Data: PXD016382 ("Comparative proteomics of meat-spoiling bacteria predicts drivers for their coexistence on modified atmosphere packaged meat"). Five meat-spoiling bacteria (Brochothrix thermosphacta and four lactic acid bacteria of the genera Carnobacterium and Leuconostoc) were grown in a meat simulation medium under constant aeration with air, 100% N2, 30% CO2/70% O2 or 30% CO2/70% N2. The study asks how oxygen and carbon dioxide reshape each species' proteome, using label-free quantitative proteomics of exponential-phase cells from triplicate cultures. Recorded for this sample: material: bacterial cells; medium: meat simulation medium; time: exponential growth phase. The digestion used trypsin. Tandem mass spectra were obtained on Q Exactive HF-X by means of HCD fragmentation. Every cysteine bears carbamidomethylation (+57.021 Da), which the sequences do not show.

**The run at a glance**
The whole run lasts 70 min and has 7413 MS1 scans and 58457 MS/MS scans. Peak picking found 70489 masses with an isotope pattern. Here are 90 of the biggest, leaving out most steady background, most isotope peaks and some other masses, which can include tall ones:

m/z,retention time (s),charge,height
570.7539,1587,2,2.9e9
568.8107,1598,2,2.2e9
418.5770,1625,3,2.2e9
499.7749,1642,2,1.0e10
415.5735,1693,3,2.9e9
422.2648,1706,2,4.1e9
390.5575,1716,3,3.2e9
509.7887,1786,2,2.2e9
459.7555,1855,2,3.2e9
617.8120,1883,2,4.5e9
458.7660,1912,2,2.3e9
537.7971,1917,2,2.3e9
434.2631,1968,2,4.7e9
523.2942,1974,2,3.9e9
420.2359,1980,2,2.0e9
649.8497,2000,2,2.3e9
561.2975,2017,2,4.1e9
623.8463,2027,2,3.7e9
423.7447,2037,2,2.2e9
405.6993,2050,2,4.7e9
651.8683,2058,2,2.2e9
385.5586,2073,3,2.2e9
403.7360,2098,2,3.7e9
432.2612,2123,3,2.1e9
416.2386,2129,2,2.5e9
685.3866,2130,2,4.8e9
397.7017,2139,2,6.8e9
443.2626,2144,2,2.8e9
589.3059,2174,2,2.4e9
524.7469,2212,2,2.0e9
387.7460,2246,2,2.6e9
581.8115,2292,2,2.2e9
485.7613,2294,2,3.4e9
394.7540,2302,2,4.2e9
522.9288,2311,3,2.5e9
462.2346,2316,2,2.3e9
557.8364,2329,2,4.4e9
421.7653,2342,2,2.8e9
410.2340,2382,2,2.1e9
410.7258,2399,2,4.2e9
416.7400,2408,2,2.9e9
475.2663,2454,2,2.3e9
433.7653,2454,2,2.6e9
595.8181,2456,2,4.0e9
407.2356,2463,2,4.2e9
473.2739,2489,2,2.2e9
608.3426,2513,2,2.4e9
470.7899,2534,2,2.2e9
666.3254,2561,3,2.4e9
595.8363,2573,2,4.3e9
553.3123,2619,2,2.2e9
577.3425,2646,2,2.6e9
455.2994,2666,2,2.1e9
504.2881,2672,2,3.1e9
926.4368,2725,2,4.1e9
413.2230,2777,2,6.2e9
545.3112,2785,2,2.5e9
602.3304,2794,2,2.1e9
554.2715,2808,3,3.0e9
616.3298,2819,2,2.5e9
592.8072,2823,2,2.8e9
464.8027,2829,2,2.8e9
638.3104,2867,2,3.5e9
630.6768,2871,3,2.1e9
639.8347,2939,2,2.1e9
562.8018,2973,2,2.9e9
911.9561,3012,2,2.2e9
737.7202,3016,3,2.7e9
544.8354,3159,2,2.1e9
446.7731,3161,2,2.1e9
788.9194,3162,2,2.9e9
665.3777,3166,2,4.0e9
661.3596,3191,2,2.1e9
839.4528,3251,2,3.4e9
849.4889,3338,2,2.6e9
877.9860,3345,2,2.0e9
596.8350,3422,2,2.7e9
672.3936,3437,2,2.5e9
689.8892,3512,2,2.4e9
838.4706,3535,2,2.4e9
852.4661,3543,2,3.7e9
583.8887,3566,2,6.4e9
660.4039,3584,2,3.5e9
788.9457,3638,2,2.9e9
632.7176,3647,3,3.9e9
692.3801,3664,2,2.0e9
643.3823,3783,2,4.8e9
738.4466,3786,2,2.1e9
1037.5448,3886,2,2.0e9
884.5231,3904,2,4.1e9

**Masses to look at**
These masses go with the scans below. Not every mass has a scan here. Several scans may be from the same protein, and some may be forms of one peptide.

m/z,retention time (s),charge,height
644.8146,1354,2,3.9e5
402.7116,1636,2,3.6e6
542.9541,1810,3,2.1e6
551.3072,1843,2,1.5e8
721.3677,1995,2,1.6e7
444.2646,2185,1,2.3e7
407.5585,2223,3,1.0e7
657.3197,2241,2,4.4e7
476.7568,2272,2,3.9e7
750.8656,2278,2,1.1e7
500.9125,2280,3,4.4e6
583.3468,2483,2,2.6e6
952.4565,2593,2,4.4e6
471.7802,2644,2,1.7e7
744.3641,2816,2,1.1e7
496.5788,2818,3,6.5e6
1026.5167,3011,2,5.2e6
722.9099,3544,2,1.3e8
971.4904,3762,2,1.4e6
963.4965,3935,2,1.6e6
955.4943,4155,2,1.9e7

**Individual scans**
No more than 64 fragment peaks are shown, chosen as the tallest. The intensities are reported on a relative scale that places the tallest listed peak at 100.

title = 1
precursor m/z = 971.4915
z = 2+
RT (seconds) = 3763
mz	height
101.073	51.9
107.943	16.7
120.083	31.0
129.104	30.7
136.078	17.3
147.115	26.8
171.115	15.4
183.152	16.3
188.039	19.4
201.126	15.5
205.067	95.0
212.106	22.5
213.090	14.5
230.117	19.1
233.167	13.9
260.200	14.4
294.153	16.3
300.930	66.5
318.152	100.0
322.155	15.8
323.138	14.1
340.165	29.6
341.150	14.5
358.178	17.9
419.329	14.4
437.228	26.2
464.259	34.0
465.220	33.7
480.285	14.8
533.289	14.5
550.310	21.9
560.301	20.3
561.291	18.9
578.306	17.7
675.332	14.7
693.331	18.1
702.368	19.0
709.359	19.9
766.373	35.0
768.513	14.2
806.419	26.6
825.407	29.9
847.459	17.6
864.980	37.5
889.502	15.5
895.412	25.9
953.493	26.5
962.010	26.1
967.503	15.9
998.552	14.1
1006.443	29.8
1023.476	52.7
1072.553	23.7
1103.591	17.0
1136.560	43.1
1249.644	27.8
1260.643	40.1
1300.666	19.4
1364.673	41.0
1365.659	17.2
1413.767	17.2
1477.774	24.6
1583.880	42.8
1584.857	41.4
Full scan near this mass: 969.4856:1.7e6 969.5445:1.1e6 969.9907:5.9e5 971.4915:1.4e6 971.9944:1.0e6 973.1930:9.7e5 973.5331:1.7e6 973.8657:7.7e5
Peak labels:
147.115 y1 +K
294.153 y2 +M[Oxidation]
464.259 y4 +GL
766.373 y7 +GNM
895.412 y8 +E
1023.476 y9 +Q
1136.560 y10 +I
1249.644 y11 +L
1364.673 y12 +D
1477.774 y13 +L
205.067 b2 +GM[Oxidation]
318.152 b3 +L
465.220 b4 +F
578.306 b5 +L
693.331 b6 +D
806.419 b7 +L
129.104 y1-H2O
702.368 y7-CH4SO
1006.443 y9-NH3
1072.553 y10-CH4SO
1300.666 y12-CH4SO
1413.767 y13-CH4SO
560.301 b5-H2O
675.332 b6-H2O
437.228 a4
550.310 a5
101.073 imm(Q)
120.083 imm(F)
Best match: GM[Oxidation]LFLDLIQEGNMGLM[Oxidation]K (0.99)
Protein: RNA polymerase sigma factor SigA (sigA, A0A1D2LHL7)

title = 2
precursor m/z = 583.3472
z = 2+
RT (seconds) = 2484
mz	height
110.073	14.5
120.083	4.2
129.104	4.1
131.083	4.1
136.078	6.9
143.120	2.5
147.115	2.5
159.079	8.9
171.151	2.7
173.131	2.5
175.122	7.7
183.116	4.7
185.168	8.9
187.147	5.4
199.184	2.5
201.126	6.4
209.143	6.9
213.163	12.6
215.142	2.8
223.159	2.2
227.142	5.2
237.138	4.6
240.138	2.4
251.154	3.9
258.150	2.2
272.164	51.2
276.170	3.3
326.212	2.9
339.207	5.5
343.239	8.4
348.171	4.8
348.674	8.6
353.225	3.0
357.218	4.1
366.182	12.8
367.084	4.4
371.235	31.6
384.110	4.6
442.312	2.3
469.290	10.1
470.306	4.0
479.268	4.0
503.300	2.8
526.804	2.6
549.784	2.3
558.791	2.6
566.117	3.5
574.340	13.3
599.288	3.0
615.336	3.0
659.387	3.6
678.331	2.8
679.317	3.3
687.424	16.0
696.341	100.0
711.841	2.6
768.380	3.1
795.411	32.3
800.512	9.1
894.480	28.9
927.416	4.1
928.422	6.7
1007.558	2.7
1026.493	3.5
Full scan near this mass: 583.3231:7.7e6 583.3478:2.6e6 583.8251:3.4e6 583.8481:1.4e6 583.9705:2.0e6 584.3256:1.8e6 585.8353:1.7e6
Peak labels:
175.122 y1 +R
503.300 y4 +QSL
574.340 y5 +A
687.424 y6 +L
800.512 y7 +L
469.290 y8++ +H
526.804 y9++ +D
366.182 b3 +LDH
479.268 b4 +L
348.171 b3-H2O
201.126 a2
110.073 imm(H)
Best match: LDHLLAQSLR (0.99)
Protein: tRNA1(Val) (Adenine(37)-N6)-methyltransferase (trmNF, A0A2X0R151)
Probable co-eluting peptide: SAIVVPSYSSR, 2+, precursor 583.32. Ions: b2 159.079, b3 272.164, b4 371.235, b5 470.306, y5 599.288, y6 696.341, y7 795.411, y8 894.480

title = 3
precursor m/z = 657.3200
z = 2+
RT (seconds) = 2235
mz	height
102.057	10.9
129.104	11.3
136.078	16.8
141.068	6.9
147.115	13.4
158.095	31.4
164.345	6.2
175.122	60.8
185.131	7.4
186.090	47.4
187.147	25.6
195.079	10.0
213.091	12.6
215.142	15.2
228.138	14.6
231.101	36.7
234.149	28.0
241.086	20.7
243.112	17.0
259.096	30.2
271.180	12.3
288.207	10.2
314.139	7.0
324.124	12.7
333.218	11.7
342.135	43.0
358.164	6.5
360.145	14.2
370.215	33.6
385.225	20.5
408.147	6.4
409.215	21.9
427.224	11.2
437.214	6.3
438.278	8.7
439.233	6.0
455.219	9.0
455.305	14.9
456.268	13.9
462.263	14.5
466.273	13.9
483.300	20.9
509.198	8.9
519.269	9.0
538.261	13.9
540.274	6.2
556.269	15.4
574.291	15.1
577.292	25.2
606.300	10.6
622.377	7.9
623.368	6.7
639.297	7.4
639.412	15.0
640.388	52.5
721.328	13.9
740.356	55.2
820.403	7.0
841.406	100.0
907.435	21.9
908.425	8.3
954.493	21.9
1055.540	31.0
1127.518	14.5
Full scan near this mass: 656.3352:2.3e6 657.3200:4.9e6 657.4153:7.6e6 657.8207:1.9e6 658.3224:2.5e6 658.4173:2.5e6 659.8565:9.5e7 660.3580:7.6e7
Peak labels:
147.115 y1 +K
234.149 y2 +S
333.218 y3 +V
462.263 y4 +E
577.292 y5 +D
740.356 y6 +Y
841.406 y7 +T
954.493 y8 +L
1055.540 y9 +T
259.096 b2 +EE
360.145 b3 +T
129.104 y1-H2O
519.269 y9-H2O++
241.086 b2-H2O
342.135 b3-H2O
455.219 b4-H2O
556.269 b5-H2O
102.057 a1
231.101 a2
187.147 int(TL-CO)
215.142 int(TL)
408.147 int(YDE)
509.198 int(TYDE)
136.078 imm(Y)
Best match: EETLTYDEVSK (0.99)
Protein: RNA polymerase sigma factor SigA (sigA, A0A1D2LHL7)
Probable co-eluting peptide: NAGYSVDGAMAEK, 2+, precursor 656.81. Ions: b2 186.090, b3 243.112, y6 606.300, y7 721.328, y8 820.403, y9 907.435, y11 1127.518

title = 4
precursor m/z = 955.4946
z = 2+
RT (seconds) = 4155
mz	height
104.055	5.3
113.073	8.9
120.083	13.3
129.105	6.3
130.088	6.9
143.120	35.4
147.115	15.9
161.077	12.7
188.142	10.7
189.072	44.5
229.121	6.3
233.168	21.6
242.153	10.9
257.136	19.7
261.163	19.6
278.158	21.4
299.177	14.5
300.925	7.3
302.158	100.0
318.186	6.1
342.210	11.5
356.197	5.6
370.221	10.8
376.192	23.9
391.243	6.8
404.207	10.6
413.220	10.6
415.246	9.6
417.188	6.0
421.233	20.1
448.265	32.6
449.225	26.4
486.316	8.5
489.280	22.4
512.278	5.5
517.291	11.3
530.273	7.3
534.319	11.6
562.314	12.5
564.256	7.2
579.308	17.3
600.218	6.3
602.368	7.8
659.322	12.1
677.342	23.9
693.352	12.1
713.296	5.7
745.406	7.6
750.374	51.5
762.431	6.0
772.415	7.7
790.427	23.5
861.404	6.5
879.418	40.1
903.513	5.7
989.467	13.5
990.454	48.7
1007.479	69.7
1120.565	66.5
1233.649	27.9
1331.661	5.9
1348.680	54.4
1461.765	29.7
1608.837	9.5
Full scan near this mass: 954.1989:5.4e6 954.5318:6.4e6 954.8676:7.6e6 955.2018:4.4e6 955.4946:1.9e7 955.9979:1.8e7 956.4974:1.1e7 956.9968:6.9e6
Peak labels:
147.115 y1 +K
278.158 y2 +M
391.243 y3 +L
448.265 y4 +G
579.308 y5 +M
693.352 y6 +N
750.374 y7 +G
879.418 y8 +E
1007.479 y9 +Q
1120.565 y10 +I
1233.649 y11 +L
1348.680 y12 +D
1461.765 y13 +L
1608.837 y14 +F
189.072 b2 +GM
302.158 b3 +L
449.225 b4 +F
562.314 b5 +L
677.342 b6 +D
790.427 b7 +L
903.513 b8 +I
129.105 y1-H2O
130.088 y1-NH3
861.404 y8-H2O
989.467 y9-H2O
990.454 y9-NH3
772.415 b7-H2O
161.077 a2
421.233 a4
534.319 a5
762.431 a7
229.121 int(LD)
233.168 int(LF-CO)
242.153 int(IQ)
261.163 int(LF)
342.210 int(LDL)
376.192 int(FLD)
489.280 int(LFLD)
104.055 imm(M)
120.083 imm(F)
Best match: GMLFLDLIQEGNMGLMK (0.99)
Protein: RNA polymerase sigma factor SigA (sigA, A0A1D2LHL7)

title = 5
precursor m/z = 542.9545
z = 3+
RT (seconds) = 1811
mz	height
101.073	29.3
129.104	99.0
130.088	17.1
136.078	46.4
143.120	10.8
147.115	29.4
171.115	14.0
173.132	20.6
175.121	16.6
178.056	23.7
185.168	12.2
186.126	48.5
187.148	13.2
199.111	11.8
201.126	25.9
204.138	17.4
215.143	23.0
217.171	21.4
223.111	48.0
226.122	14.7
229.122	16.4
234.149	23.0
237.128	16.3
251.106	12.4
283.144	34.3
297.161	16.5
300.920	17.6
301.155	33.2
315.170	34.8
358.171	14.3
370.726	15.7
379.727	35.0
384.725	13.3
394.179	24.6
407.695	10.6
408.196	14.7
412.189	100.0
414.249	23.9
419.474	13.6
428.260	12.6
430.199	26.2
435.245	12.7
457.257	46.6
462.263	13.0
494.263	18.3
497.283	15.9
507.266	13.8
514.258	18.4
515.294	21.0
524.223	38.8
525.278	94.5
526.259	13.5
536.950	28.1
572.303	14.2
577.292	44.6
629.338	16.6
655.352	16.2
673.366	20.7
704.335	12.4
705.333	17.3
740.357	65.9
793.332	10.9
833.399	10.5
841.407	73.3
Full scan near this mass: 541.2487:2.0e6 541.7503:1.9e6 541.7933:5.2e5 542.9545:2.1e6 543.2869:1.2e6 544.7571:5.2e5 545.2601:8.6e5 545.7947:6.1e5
Compared with scan 3, the neutral mass is about 313.22 Da heavier. Shared peaks include that scan's y1, y2, y4, y5, y6 and y7. Shifted by that mass: that scan's b3 to 673.366 (b6 here).
Peak labels:
147.115 y1 +K
234.149 y2 +S
462.263 y4 +EV
577.292 y5 +D
740.357 y6 +Y
841.407 y7 +T
186.126 b2 +GK
673.366 b6
129.104 y1-H2O
130.088 y1-NH3
655.352 b6-H2O
384.725 b7-H2O++
435.245 b8-H2O++
536.950 precursor-H2O+++
515.294 int(KKEE)
136.078 imm(Y)
Best match: GKKEETLTYDEVSK (0.99)
Protein: RNA polymerase sigma factor SigA (sigA, A0A1D2LHL7)

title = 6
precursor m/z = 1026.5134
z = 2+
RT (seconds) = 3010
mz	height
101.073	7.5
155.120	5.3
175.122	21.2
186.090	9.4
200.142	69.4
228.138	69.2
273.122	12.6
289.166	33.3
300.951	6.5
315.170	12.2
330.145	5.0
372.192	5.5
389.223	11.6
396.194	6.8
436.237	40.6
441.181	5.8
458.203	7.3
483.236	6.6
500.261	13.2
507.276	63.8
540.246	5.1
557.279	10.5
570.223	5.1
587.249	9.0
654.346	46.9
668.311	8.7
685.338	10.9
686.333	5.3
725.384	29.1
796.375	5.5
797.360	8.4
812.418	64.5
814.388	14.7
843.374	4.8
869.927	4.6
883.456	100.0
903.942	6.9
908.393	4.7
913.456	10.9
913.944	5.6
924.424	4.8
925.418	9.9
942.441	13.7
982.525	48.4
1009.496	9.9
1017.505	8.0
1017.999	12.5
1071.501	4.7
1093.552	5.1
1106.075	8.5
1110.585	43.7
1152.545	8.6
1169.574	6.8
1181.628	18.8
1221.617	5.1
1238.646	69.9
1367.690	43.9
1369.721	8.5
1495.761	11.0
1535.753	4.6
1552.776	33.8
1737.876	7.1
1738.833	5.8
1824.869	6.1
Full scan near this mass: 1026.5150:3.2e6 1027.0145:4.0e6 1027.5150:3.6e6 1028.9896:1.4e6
Peak labels: -
Best match: none found

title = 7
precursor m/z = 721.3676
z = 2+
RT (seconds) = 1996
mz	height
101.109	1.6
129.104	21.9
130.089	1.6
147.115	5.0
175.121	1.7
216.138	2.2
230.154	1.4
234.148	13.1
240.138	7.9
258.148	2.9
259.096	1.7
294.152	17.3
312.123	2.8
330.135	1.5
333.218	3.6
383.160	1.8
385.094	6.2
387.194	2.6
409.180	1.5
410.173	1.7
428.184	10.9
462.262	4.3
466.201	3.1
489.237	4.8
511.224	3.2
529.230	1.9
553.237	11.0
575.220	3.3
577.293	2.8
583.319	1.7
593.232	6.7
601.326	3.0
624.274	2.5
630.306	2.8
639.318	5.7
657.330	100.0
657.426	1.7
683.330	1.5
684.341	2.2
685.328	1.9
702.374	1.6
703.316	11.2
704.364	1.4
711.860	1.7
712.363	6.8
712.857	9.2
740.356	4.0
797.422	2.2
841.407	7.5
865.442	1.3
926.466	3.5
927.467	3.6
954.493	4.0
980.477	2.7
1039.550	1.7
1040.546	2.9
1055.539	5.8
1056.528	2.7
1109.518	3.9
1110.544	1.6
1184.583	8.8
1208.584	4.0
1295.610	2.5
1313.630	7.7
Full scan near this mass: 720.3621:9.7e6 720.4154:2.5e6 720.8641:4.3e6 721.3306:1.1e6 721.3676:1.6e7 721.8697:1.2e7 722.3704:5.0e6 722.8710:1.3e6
Against scan 3, this peptide measures about 128.10 Da heavier. Recurring here: that scan's y2, y3, y4, y5, y6, y7, y8 and y9. Shifted by that mass: scan 3's b2 to 387.194 (b3 here).
Peak labels:
147.115 y1 +K
234.148 y2 +S
333.218 y3 +V
462.262 y4 +E
577.293 y5 +D
740.356 y6 +Y
841.407 y7 +T
954.493 y8 +L
1055.539 y9 +T
1184.583 y10 +E
1313.630 y11 +E
258.148 b2 +KE
387.194 b3 +E
601.326 b5 +TL
702.374 b6 +T
865.442 b7 +Y
980.477 b8 +D
1109.518 b9 +E
1208.584 b10 +V
1295.610 b11 +S
129.104 y1-H2O
130.089 y1-NH3
216.138 y2-H2O
240.138 b2-H2O
583.319 b5-H2O
101.109 a1
230.154 a2
712.363 precursor-H2O++
712.857 precursor-NH3++
Best match: KEETLTYDEVSK (0.99)
Protein: RNA polymerase sigma factor SigA (sigA, A0A1D2LHL7)

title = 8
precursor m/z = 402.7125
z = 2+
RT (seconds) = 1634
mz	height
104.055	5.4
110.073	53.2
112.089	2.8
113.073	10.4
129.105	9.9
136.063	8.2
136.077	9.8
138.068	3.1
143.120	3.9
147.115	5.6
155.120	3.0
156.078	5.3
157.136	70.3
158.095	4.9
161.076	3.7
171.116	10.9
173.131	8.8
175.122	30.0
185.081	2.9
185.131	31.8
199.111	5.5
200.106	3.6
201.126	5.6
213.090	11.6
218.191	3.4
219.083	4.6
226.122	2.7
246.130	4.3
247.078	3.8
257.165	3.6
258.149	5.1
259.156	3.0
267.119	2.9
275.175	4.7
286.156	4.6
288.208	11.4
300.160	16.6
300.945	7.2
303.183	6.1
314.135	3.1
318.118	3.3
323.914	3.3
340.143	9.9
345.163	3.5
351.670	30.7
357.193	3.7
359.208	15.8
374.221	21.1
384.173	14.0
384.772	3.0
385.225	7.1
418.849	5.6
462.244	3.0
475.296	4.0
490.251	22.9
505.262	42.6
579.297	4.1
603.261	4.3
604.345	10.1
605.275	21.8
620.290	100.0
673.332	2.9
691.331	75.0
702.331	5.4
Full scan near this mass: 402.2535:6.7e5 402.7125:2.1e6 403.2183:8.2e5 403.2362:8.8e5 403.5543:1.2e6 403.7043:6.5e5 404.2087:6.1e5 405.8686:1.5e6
Peak labels:
175.122 y1 +R
303.183 y2 +Q
374.221 y3 +A
505.262 y4 +M
620.290 y5 +D
691.331 y6 +A
185.131 b2 +LA
300.160 b3 +D
158.095 y1-NH3
286.156 y2-NH3
357.193 y3-NH3
603.261 y5-NH3
157.136 a2
200.106 int(AQ)
219.083 int(DM-CO)
247.078 int(DM)
318.118 int(ADM)
104.055 imm(M)
112.089 imm(R-NH3)
Best match: LADMAQR (0.99)
Protein: tRNA1(Val) (Adenine(37)-N6)-methyltransferase (trmNF, A0A2X0R151)

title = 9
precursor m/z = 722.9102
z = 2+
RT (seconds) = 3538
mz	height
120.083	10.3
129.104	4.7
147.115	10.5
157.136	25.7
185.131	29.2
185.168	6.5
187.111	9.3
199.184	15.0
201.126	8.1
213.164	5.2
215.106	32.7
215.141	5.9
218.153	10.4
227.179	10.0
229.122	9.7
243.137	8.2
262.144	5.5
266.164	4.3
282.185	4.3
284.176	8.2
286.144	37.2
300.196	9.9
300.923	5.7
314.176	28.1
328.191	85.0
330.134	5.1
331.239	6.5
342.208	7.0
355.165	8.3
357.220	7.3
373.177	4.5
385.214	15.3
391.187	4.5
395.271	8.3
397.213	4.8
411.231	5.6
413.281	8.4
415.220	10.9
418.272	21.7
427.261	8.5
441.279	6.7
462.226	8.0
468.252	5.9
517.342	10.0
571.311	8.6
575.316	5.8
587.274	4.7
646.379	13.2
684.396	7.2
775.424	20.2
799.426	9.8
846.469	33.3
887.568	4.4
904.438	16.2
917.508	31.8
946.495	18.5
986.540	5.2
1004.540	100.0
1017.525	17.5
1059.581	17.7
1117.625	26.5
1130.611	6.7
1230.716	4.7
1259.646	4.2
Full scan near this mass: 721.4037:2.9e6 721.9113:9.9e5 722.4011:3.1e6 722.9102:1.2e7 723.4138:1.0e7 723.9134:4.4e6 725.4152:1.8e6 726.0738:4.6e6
Peak labels:
147.115 y1 +K
218.153 y2 +A
331.239 y3 +L
418.272 y4 +S
517.342 y5 +V
775.424 y7 +EE
846.469 y8 +A
917.508 y9 +A
1004.540 y10 +S
1117.625 y11 +L
1230.716 y12 +L
215.106 b2 +VD
328.191 b3 +L
441.279 b4 +L
799.426 b8
129.104 y1-H2O
201.126 y2-NH3
415.220 y8-NH3++
187.111 a2
300.196 a3
413.281 a4
157.136 int(LA-CO)
185.131 int(LA)
199.184 int(LL-CO)
227.179 int(LL)
229.122 int(DL)
330.134 int(AEE)
342.208 int(DLL)
Best match: VDLLSAAEEVSLAK (0.99)
Protein: RNA polymerase sigma factor SigA (sigA, A0A1D2LHL7)

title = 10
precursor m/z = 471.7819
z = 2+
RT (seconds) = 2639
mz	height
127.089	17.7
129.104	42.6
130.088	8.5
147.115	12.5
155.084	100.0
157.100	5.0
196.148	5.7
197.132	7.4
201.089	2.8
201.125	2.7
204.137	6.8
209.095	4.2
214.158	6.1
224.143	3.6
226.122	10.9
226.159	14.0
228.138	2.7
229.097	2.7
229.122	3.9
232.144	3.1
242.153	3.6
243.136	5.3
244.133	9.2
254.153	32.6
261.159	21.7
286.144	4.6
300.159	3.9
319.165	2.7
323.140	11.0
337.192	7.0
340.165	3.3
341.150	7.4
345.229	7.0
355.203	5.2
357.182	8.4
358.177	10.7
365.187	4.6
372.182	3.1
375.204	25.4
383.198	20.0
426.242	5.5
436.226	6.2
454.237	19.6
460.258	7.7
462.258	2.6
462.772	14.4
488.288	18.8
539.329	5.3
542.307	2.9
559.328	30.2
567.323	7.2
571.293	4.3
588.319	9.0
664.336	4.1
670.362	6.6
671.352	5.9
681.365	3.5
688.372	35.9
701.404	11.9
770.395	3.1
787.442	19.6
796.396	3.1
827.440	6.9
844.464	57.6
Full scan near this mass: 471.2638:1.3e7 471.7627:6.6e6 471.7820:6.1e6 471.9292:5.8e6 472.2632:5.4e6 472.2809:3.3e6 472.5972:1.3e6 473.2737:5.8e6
Peak labels:
232.144 y2 +GR
345.229 y3 +L
460.258 y4 +D
588.319 y5 +Q
701.404 y6 +L
242.153 b2 +QL
571.293 y5-NH3
224.143 b2-H2O
214.158 a2
462.772 precursor-H2O++
Best match: QLLQDLGR (0.85)
Protein: RNA polymerase sigma factor SigA (sigA, A0A1D2LHL7)

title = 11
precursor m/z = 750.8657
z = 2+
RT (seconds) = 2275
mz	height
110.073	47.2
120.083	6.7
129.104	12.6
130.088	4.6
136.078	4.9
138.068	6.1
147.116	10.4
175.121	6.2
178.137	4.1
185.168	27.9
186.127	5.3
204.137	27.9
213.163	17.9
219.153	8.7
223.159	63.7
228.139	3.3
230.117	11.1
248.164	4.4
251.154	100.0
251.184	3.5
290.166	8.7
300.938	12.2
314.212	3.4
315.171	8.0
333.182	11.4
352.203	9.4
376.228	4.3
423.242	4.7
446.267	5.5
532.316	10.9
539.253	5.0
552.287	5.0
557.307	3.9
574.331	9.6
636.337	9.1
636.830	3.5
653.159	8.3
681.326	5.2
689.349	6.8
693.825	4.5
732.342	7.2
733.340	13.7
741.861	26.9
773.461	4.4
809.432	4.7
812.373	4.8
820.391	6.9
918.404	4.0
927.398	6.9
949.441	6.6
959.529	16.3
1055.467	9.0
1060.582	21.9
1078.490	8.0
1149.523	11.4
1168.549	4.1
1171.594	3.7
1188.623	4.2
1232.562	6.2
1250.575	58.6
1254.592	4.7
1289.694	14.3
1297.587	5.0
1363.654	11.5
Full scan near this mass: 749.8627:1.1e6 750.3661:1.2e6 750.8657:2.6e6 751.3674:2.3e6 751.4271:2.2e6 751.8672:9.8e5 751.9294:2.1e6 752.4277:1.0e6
Peak labels:
147.116 y1 +K
204.137 y2 +G
333.182 y3 +E
446.267 y4 +L
574.331 y5 +Q
689.349 y6 +D
820.391 y7 +M
949.441 y8 +E
1078.490 y9 +E
1149.523 y10 +A
1250.575 y11 +T
1363.654 y12 +L
251.154 b2 +HL
352.203 b3 +T
423.242 b4 +A
552.287 b5 +E
681.326 b6 +E
812.373 b7 +M
927.398 b8 +D
1055.467 b9 +Q
1168.549 b10 +L
1297.587 b11 +E
129.104 y1-H2O
130.088 y1-NH3
186.127 y2-H2O
315.171 y3-H2O
557.307 y5-NH3
1232.562 y11-H2O
223.159 a2
741.861 precursor-H2O++
110.073 imm(H)
Best match: HLTAEEMDQLEGK (0.99)
Protein: Pseudouridine synthase (BTBSAS_80008, A0A1D2L4C4)
Probable co-eluting peptide: VITQTGEQLGVQTK, 2+, precursor 751.43. Ions: b2 213.163, y2 248.164, b3 314.212, y5 532.316, y7 773.461, y9 959.529, y10 1060.582, y12 1289.694

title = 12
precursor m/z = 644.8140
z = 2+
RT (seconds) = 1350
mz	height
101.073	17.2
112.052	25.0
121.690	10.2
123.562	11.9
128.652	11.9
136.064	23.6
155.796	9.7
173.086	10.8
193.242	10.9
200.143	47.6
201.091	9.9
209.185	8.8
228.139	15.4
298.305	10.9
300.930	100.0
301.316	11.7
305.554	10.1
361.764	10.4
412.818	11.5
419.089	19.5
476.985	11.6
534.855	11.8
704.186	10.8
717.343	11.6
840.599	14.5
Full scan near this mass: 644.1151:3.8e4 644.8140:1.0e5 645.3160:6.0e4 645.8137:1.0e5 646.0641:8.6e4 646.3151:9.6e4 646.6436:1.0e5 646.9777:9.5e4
Peak labels: -
Best match: no confident match

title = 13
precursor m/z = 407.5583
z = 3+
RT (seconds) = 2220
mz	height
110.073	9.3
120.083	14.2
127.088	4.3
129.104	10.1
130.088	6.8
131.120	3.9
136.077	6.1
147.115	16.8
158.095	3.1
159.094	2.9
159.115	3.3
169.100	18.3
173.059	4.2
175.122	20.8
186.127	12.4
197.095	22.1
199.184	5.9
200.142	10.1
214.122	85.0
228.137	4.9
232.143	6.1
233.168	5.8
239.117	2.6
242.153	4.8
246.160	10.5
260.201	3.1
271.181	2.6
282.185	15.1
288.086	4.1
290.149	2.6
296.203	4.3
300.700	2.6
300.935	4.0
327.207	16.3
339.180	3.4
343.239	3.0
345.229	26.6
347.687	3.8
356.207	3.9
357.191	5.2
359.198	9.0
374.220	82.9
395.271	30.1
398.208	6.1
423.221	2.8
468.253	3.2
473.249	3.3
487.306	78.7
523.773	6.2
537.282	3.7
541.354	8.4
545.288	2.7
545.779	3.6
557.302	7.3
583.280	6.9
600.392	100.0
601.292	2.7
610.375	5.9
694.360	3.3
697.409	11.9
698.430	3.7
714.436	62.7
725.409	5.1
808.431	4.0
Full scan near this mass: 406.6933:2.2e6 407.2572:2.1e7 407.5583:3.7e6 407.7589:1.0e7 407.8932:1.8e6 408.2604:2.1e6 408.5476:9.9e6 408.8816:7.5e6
Peak labels:
147.115 y1 +K
359.198 y3 +PD
557.302 y5 +PT
694.360 y6 +H
347.687 y6++
242.153 b2 +IQ
129.104 y1-H2O
130.088 y1-NH3
545.288 y9-H2O++
545.779 y9-NH3++
423.221 b7-NH3++
110.073 imm(H)
159.094 imm(W)
Best match: IQWVHPTPDK (0.90)
Protein: tRNA1(Val) (Adenine(37)-N6)-methyltransferase (trmNF, A0A2X0R151)

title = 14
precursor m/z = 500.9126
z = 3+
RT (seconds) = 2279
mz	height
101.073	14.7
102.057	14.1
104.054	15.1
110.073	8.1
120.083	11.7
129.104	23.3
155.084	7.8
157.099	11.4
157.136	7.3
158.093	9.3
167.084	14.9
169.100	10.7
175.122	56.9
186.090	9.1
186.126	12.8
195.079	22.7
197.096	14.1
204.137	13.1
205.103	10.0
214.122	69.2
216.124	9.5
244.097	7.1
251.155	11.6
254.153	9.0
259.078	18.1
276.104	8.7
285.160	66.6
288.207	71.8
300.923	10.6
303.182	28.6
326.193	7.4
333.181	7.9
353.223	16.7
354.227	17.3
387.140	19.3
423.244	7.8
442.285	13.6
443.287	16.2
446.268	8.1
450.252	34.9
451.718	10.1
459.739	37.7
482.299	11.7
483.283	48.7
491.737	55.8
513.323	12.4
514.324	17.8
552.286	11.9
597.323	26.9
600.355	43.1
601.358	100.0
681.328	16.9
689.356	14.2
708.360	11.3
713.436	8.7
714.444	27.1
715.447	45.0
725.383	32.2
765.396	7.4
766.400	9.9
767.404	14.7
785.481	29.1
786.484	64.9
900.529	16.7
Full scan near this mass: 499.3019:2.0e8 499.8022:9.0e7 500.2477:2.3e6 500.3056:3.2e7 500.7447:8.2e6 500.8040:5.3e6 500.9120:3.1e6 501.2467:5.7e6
Same neutral mass as scan 11, in a different charge state and at about the same time. Recurring here: scan 11's b2, b4, b5, b6, y2, y3, y4 and y6.
Peak labels:
204.137 y2 +GK
333.181 y3 +E
446.268 y4 +L
689.356 y6 +DQ
251.155 b2 +HL
423.244 b4 +TA
552.286 b5 +E
681.328 b6 +E
129.104 y1-H2O
186.126 y2-H2O
101.073 imm(Q)
102.057 imm(E)
104.054 imm(M)
110.073 imm(H)
Best match: HLTAEEMDQLEGK (0.90)
Protein: Pseudouridine synthase (BTBSAS_80008, A0A1D2L4C4)
Probable co-eluting peptide: QM[Oxidation]QFFGAR, 2+, precursor 500.74. Ions: y1 175.122, b2 276.104, y3 303.182, y4 450.252, y5 597.323, y6 725.383

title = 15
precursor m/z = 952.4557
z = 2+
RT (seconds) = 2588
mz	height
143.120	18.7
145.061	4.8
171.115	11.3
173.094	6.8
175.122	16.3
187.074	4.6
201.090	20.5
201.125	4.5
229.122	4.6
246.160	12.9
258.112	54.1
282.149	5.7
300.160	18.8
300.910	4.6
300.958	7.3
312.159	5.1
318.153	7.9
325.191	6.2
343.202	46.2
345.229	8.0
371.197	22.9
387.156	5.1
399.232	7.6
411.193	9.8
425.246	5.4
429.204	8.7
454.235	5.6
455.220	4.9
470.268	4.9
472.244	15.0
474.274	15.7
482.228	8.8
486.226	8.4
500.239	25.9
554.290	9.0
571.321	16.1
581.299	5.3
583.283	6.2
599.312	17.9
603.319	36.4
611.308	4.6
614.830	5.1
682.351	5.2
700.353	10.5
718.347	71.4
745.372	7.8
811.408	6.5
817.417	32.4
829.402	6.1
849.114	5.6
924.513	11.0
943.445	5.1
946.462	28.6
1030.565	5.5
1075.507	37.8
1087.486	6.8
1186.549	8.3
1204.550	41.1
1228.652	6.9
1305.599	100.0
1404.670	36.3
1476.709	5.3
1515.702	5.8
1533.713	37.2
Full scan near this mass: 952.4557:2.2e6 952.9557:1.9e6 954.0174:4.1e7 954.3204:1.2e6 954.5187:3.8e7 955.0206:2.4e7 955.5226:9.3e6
Peak labels: -
Best match: no confident match

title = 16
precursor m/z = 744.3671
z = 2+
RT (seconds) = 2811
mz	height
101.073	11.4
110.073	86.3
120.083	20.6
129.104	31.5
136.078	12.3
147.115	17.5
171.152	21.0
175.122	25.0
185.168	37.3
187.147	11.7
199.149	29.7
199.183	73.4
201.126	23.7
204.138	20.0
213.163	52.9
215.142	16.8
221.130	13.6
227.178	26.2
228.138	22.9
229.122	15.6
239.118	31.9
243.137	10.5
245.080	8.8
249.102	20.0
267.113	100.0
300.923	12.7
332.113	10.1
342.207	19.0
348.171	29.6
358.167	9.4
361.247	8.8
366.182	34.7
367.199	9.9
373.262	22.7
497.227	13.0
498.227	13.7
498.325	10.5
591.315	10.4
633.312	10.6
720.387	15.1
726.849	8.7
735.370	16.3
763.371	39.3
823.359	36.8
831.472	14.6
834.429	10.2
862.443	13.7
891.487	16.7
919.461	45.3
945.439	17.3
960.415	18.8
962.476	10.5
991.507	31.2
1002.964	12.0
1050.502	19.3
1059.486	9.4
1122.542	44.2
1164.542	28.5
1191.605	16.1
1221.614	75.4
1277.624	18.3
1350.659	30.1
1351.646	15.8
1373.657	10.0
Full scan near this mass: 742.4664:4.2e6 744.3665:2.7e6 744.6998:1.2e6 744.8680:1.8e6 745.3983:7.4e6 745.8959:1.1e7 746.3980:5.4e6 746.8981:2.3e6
Peak labels:
175.122 y1 +R
373.262 y3 +VV
831.472 y7
991.507 y8 +C
1122.542 y9 +M
1221.614 y10 +V
1350.659 y11 +E
267.113 b2 +HE
366.182 b3 +V
497.227 b4 +M
249.102 b2-H2O
348.171 b3-H2O
239.118 a2
358.167 int(LED)
110.073 imm(H)
Best match: HEVMCTLEDVVR (0.99)
Protein: tRNA1(Val) (Adenine(37)-N6)-methyltransferase (trmNF, A0A2X0R151)

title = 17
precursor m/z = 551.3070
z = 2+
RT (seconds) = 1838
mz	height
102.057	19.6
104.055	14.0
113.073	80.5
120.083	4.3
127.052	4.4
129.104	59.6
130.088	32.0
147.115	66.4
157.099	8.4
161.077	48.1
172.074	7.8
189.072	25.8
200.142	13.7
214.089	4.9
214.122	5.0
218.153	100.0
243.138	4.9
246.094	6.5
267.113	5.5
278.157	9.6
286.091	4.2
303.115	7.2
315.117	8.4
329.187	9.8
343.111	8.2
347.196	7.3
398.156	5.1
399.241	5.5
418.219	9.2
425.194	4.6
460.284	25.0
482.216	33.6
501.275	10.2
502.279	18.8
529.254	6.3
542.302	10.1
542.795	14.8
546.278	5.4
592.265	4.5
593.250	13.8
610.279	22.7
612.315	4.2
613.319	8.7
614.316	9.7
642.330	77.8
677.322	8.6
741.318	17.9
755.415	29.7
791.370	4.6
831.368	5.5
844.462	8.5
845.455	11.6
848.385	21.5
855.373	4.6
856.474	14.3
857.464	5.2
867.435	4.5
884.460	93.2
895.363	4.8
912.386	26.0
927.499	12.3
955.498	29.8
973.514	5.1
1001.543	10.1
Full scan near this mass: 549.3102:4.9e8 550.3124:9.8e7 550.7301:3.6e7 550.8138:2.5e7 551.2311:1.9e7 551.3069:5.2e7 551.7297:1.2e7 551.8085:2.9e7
Peak labels:
147.115 y1 +K
218.153 y2 +A
347.196 y3 +E
460.284 y4 +L
399.241 b3 +RIE
642.330 b6 +AGD
755.415 b7 +L
884.460 b8 +E
955.498 b9 +A
129.104 y1-H2O
130.088 y1-NH3
200.142 y2-H2O
329.187 y3-H2O
927.499 y9-H2O
867.435 b8-NH3
542.302 precursor-H2O++
542.795 precursor-NH3++
243.138 int(IE)
102.057 imm(E)
Best match: RIEAGDLEAK (0.99)
Protein: RNA polymerase sigma factor SigA (sigA, A0A1D2LHL7)
Probable co-eluting peptide: GMGNMQGM[Oxidation]MK, 2+, precursor 550.73. Ions: b2 189.072, b3 246.094, y2 278.157, y3 425.194, y4 482.216, y5 610.279, y6 741.318, y8 912.386

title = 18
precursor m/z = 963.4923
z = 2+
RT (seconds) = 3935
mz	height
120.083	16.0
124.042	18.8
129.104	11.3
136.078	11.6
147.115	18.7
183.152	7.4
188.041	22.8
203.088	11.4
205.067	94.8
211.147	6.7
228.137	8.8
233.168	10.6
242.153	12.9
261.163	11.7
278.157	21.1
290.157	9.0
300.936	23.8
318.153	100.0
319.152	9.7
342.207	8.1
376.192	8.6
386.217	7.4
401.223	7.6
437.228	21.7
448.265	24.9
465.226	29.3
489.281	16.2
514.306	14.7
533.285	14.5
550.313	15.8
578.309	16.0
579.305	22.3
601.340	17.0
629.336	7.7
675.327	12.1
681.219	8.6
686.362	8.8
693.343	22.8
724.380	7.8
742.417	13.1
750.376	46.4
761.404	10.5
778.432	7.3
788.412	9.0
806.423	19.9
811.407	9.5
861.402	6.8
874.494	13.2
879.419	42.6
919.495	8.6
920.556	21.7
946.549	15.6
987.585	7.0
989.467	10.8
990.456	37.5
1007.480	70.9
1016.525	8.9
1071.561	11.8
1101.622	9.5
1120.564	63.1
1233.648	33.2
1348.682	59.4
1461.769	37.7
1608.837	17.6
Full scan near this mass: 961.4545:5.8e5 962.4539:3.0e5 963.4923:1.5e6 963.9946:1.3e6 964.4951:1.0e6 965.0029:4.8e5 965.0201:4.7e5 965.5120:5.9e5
Relative to scan 1, this peptide measures about 16.00 Da lighter. Shared peaks include that scan's b2, b3, b4, b5, b6, b7 and y1. Moved by the same mass: that scan's y2 to 278.157, y4 to 448.265, y7 to 750.376, y8 to 879.419, y9 to 1007.480.
Peak labels:
147.115 y1 +K
278.157 y2 +M
448.265 y4 +GL
579.305 y5 +M
750.376 y7 +GN
879.419 y8 +E
1007.480 y9 +Q
1120.564 y10 +I
1233.648 y11 +L
1348.682 y12 +D
1461.769 y13 +L
1608.837 y14 +F
205.067 b2 +GM[Oxidation]
318.153 b3 +L
465.226 b4 +F
578.309 b5 +L
693.343 b6 +D
806.423 b7 +L
129.104 y1-H2O
861.402 y8-H2O
989.467 y9-H2O
990.456 y9-NH3
401.223 b4-CH4SO
514.306 b5-CH4SO
629.336 b6-CH4SO
675.327 b6-H2O
788.412 b7-H2O
290.157 a3
437.228 a4
550.313 a5
778.432 a7
233.168 int(LF-CO)
242.153 int(IQ)
261.163 int(LF)
342.207 int(LDL)
376.192 int(FLD)
489.281 int(LFLD)
120.083 imm(F)
Best match: GM[Oxidation]LFLDLIQEGNMGLMK (0.99)
Protein: RNA polymerase sigma factor SigA (sigA, A0A1D2LHL7)

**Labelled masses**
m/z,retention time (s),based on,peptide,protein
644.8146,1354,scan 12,unassigned,-
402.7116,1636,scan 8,LADMAQR,trmNF
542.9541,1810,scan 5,GKKEETLTYDEVSK,sigA
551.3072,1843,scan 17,RIEAGDLEAK,sigA
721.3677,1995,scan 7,KEETLTYDEVSK,sigA
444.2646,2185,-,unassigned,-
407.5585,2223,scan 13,IQWVHPTPDK,trmNF
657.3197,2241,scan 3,EETLTYDEVSK,sigA
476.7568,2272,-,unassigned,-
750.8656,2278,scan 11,HLTAEEMDQLEGK,Pseudouridine synthase (A0A1D2L4C4)
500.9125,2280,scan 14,HLTAEEMDQLEGK,Pseudouridine synthase (A0A1D2L4C4)
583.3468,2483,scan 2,LDHLLAQSLR,trmNF
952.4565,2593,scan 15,unassigned,-
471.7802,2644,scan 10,QLLQDLGR,sigA
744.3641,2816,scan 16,HEVMCTLEDVVR,trmNF
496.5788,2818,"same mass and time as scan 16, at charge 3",HEVMCTLEDVVR,trmNF
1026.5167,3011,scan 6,unassigned,-
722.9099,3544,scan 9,VDLLSAAEEVSLAK,sigA
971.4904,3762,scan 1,GM[Oxidation]LFLDLIQEGNMGLM[Oxidation]K,sigA
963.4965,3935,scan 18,GM[Oxidation]LFLDLIQEGNMGLMK,sigA
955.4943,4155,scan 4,GMLFLDLIQEGNMGLMK,sigA

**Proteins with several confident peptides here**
- Scans 1, 3, 4, 5, 7, 9, 10, 17 and 18: 7 peptides of RNA polymerase sigma factor SigA (sigA, A0A1D2LHL7). These scans cover residues 23-36, 103-126, 148-164 and 219-226 of its 362 residues.
- Scans 2, 8, 13 and 16: 4 peptides of tRNA1(Val) (Adenine(37)-N6)-methyltransferase (trmNF, A0A2X0R151). These scans cover residues 11-20, 81-87, 146-157 and 195-204 of its 247 residues.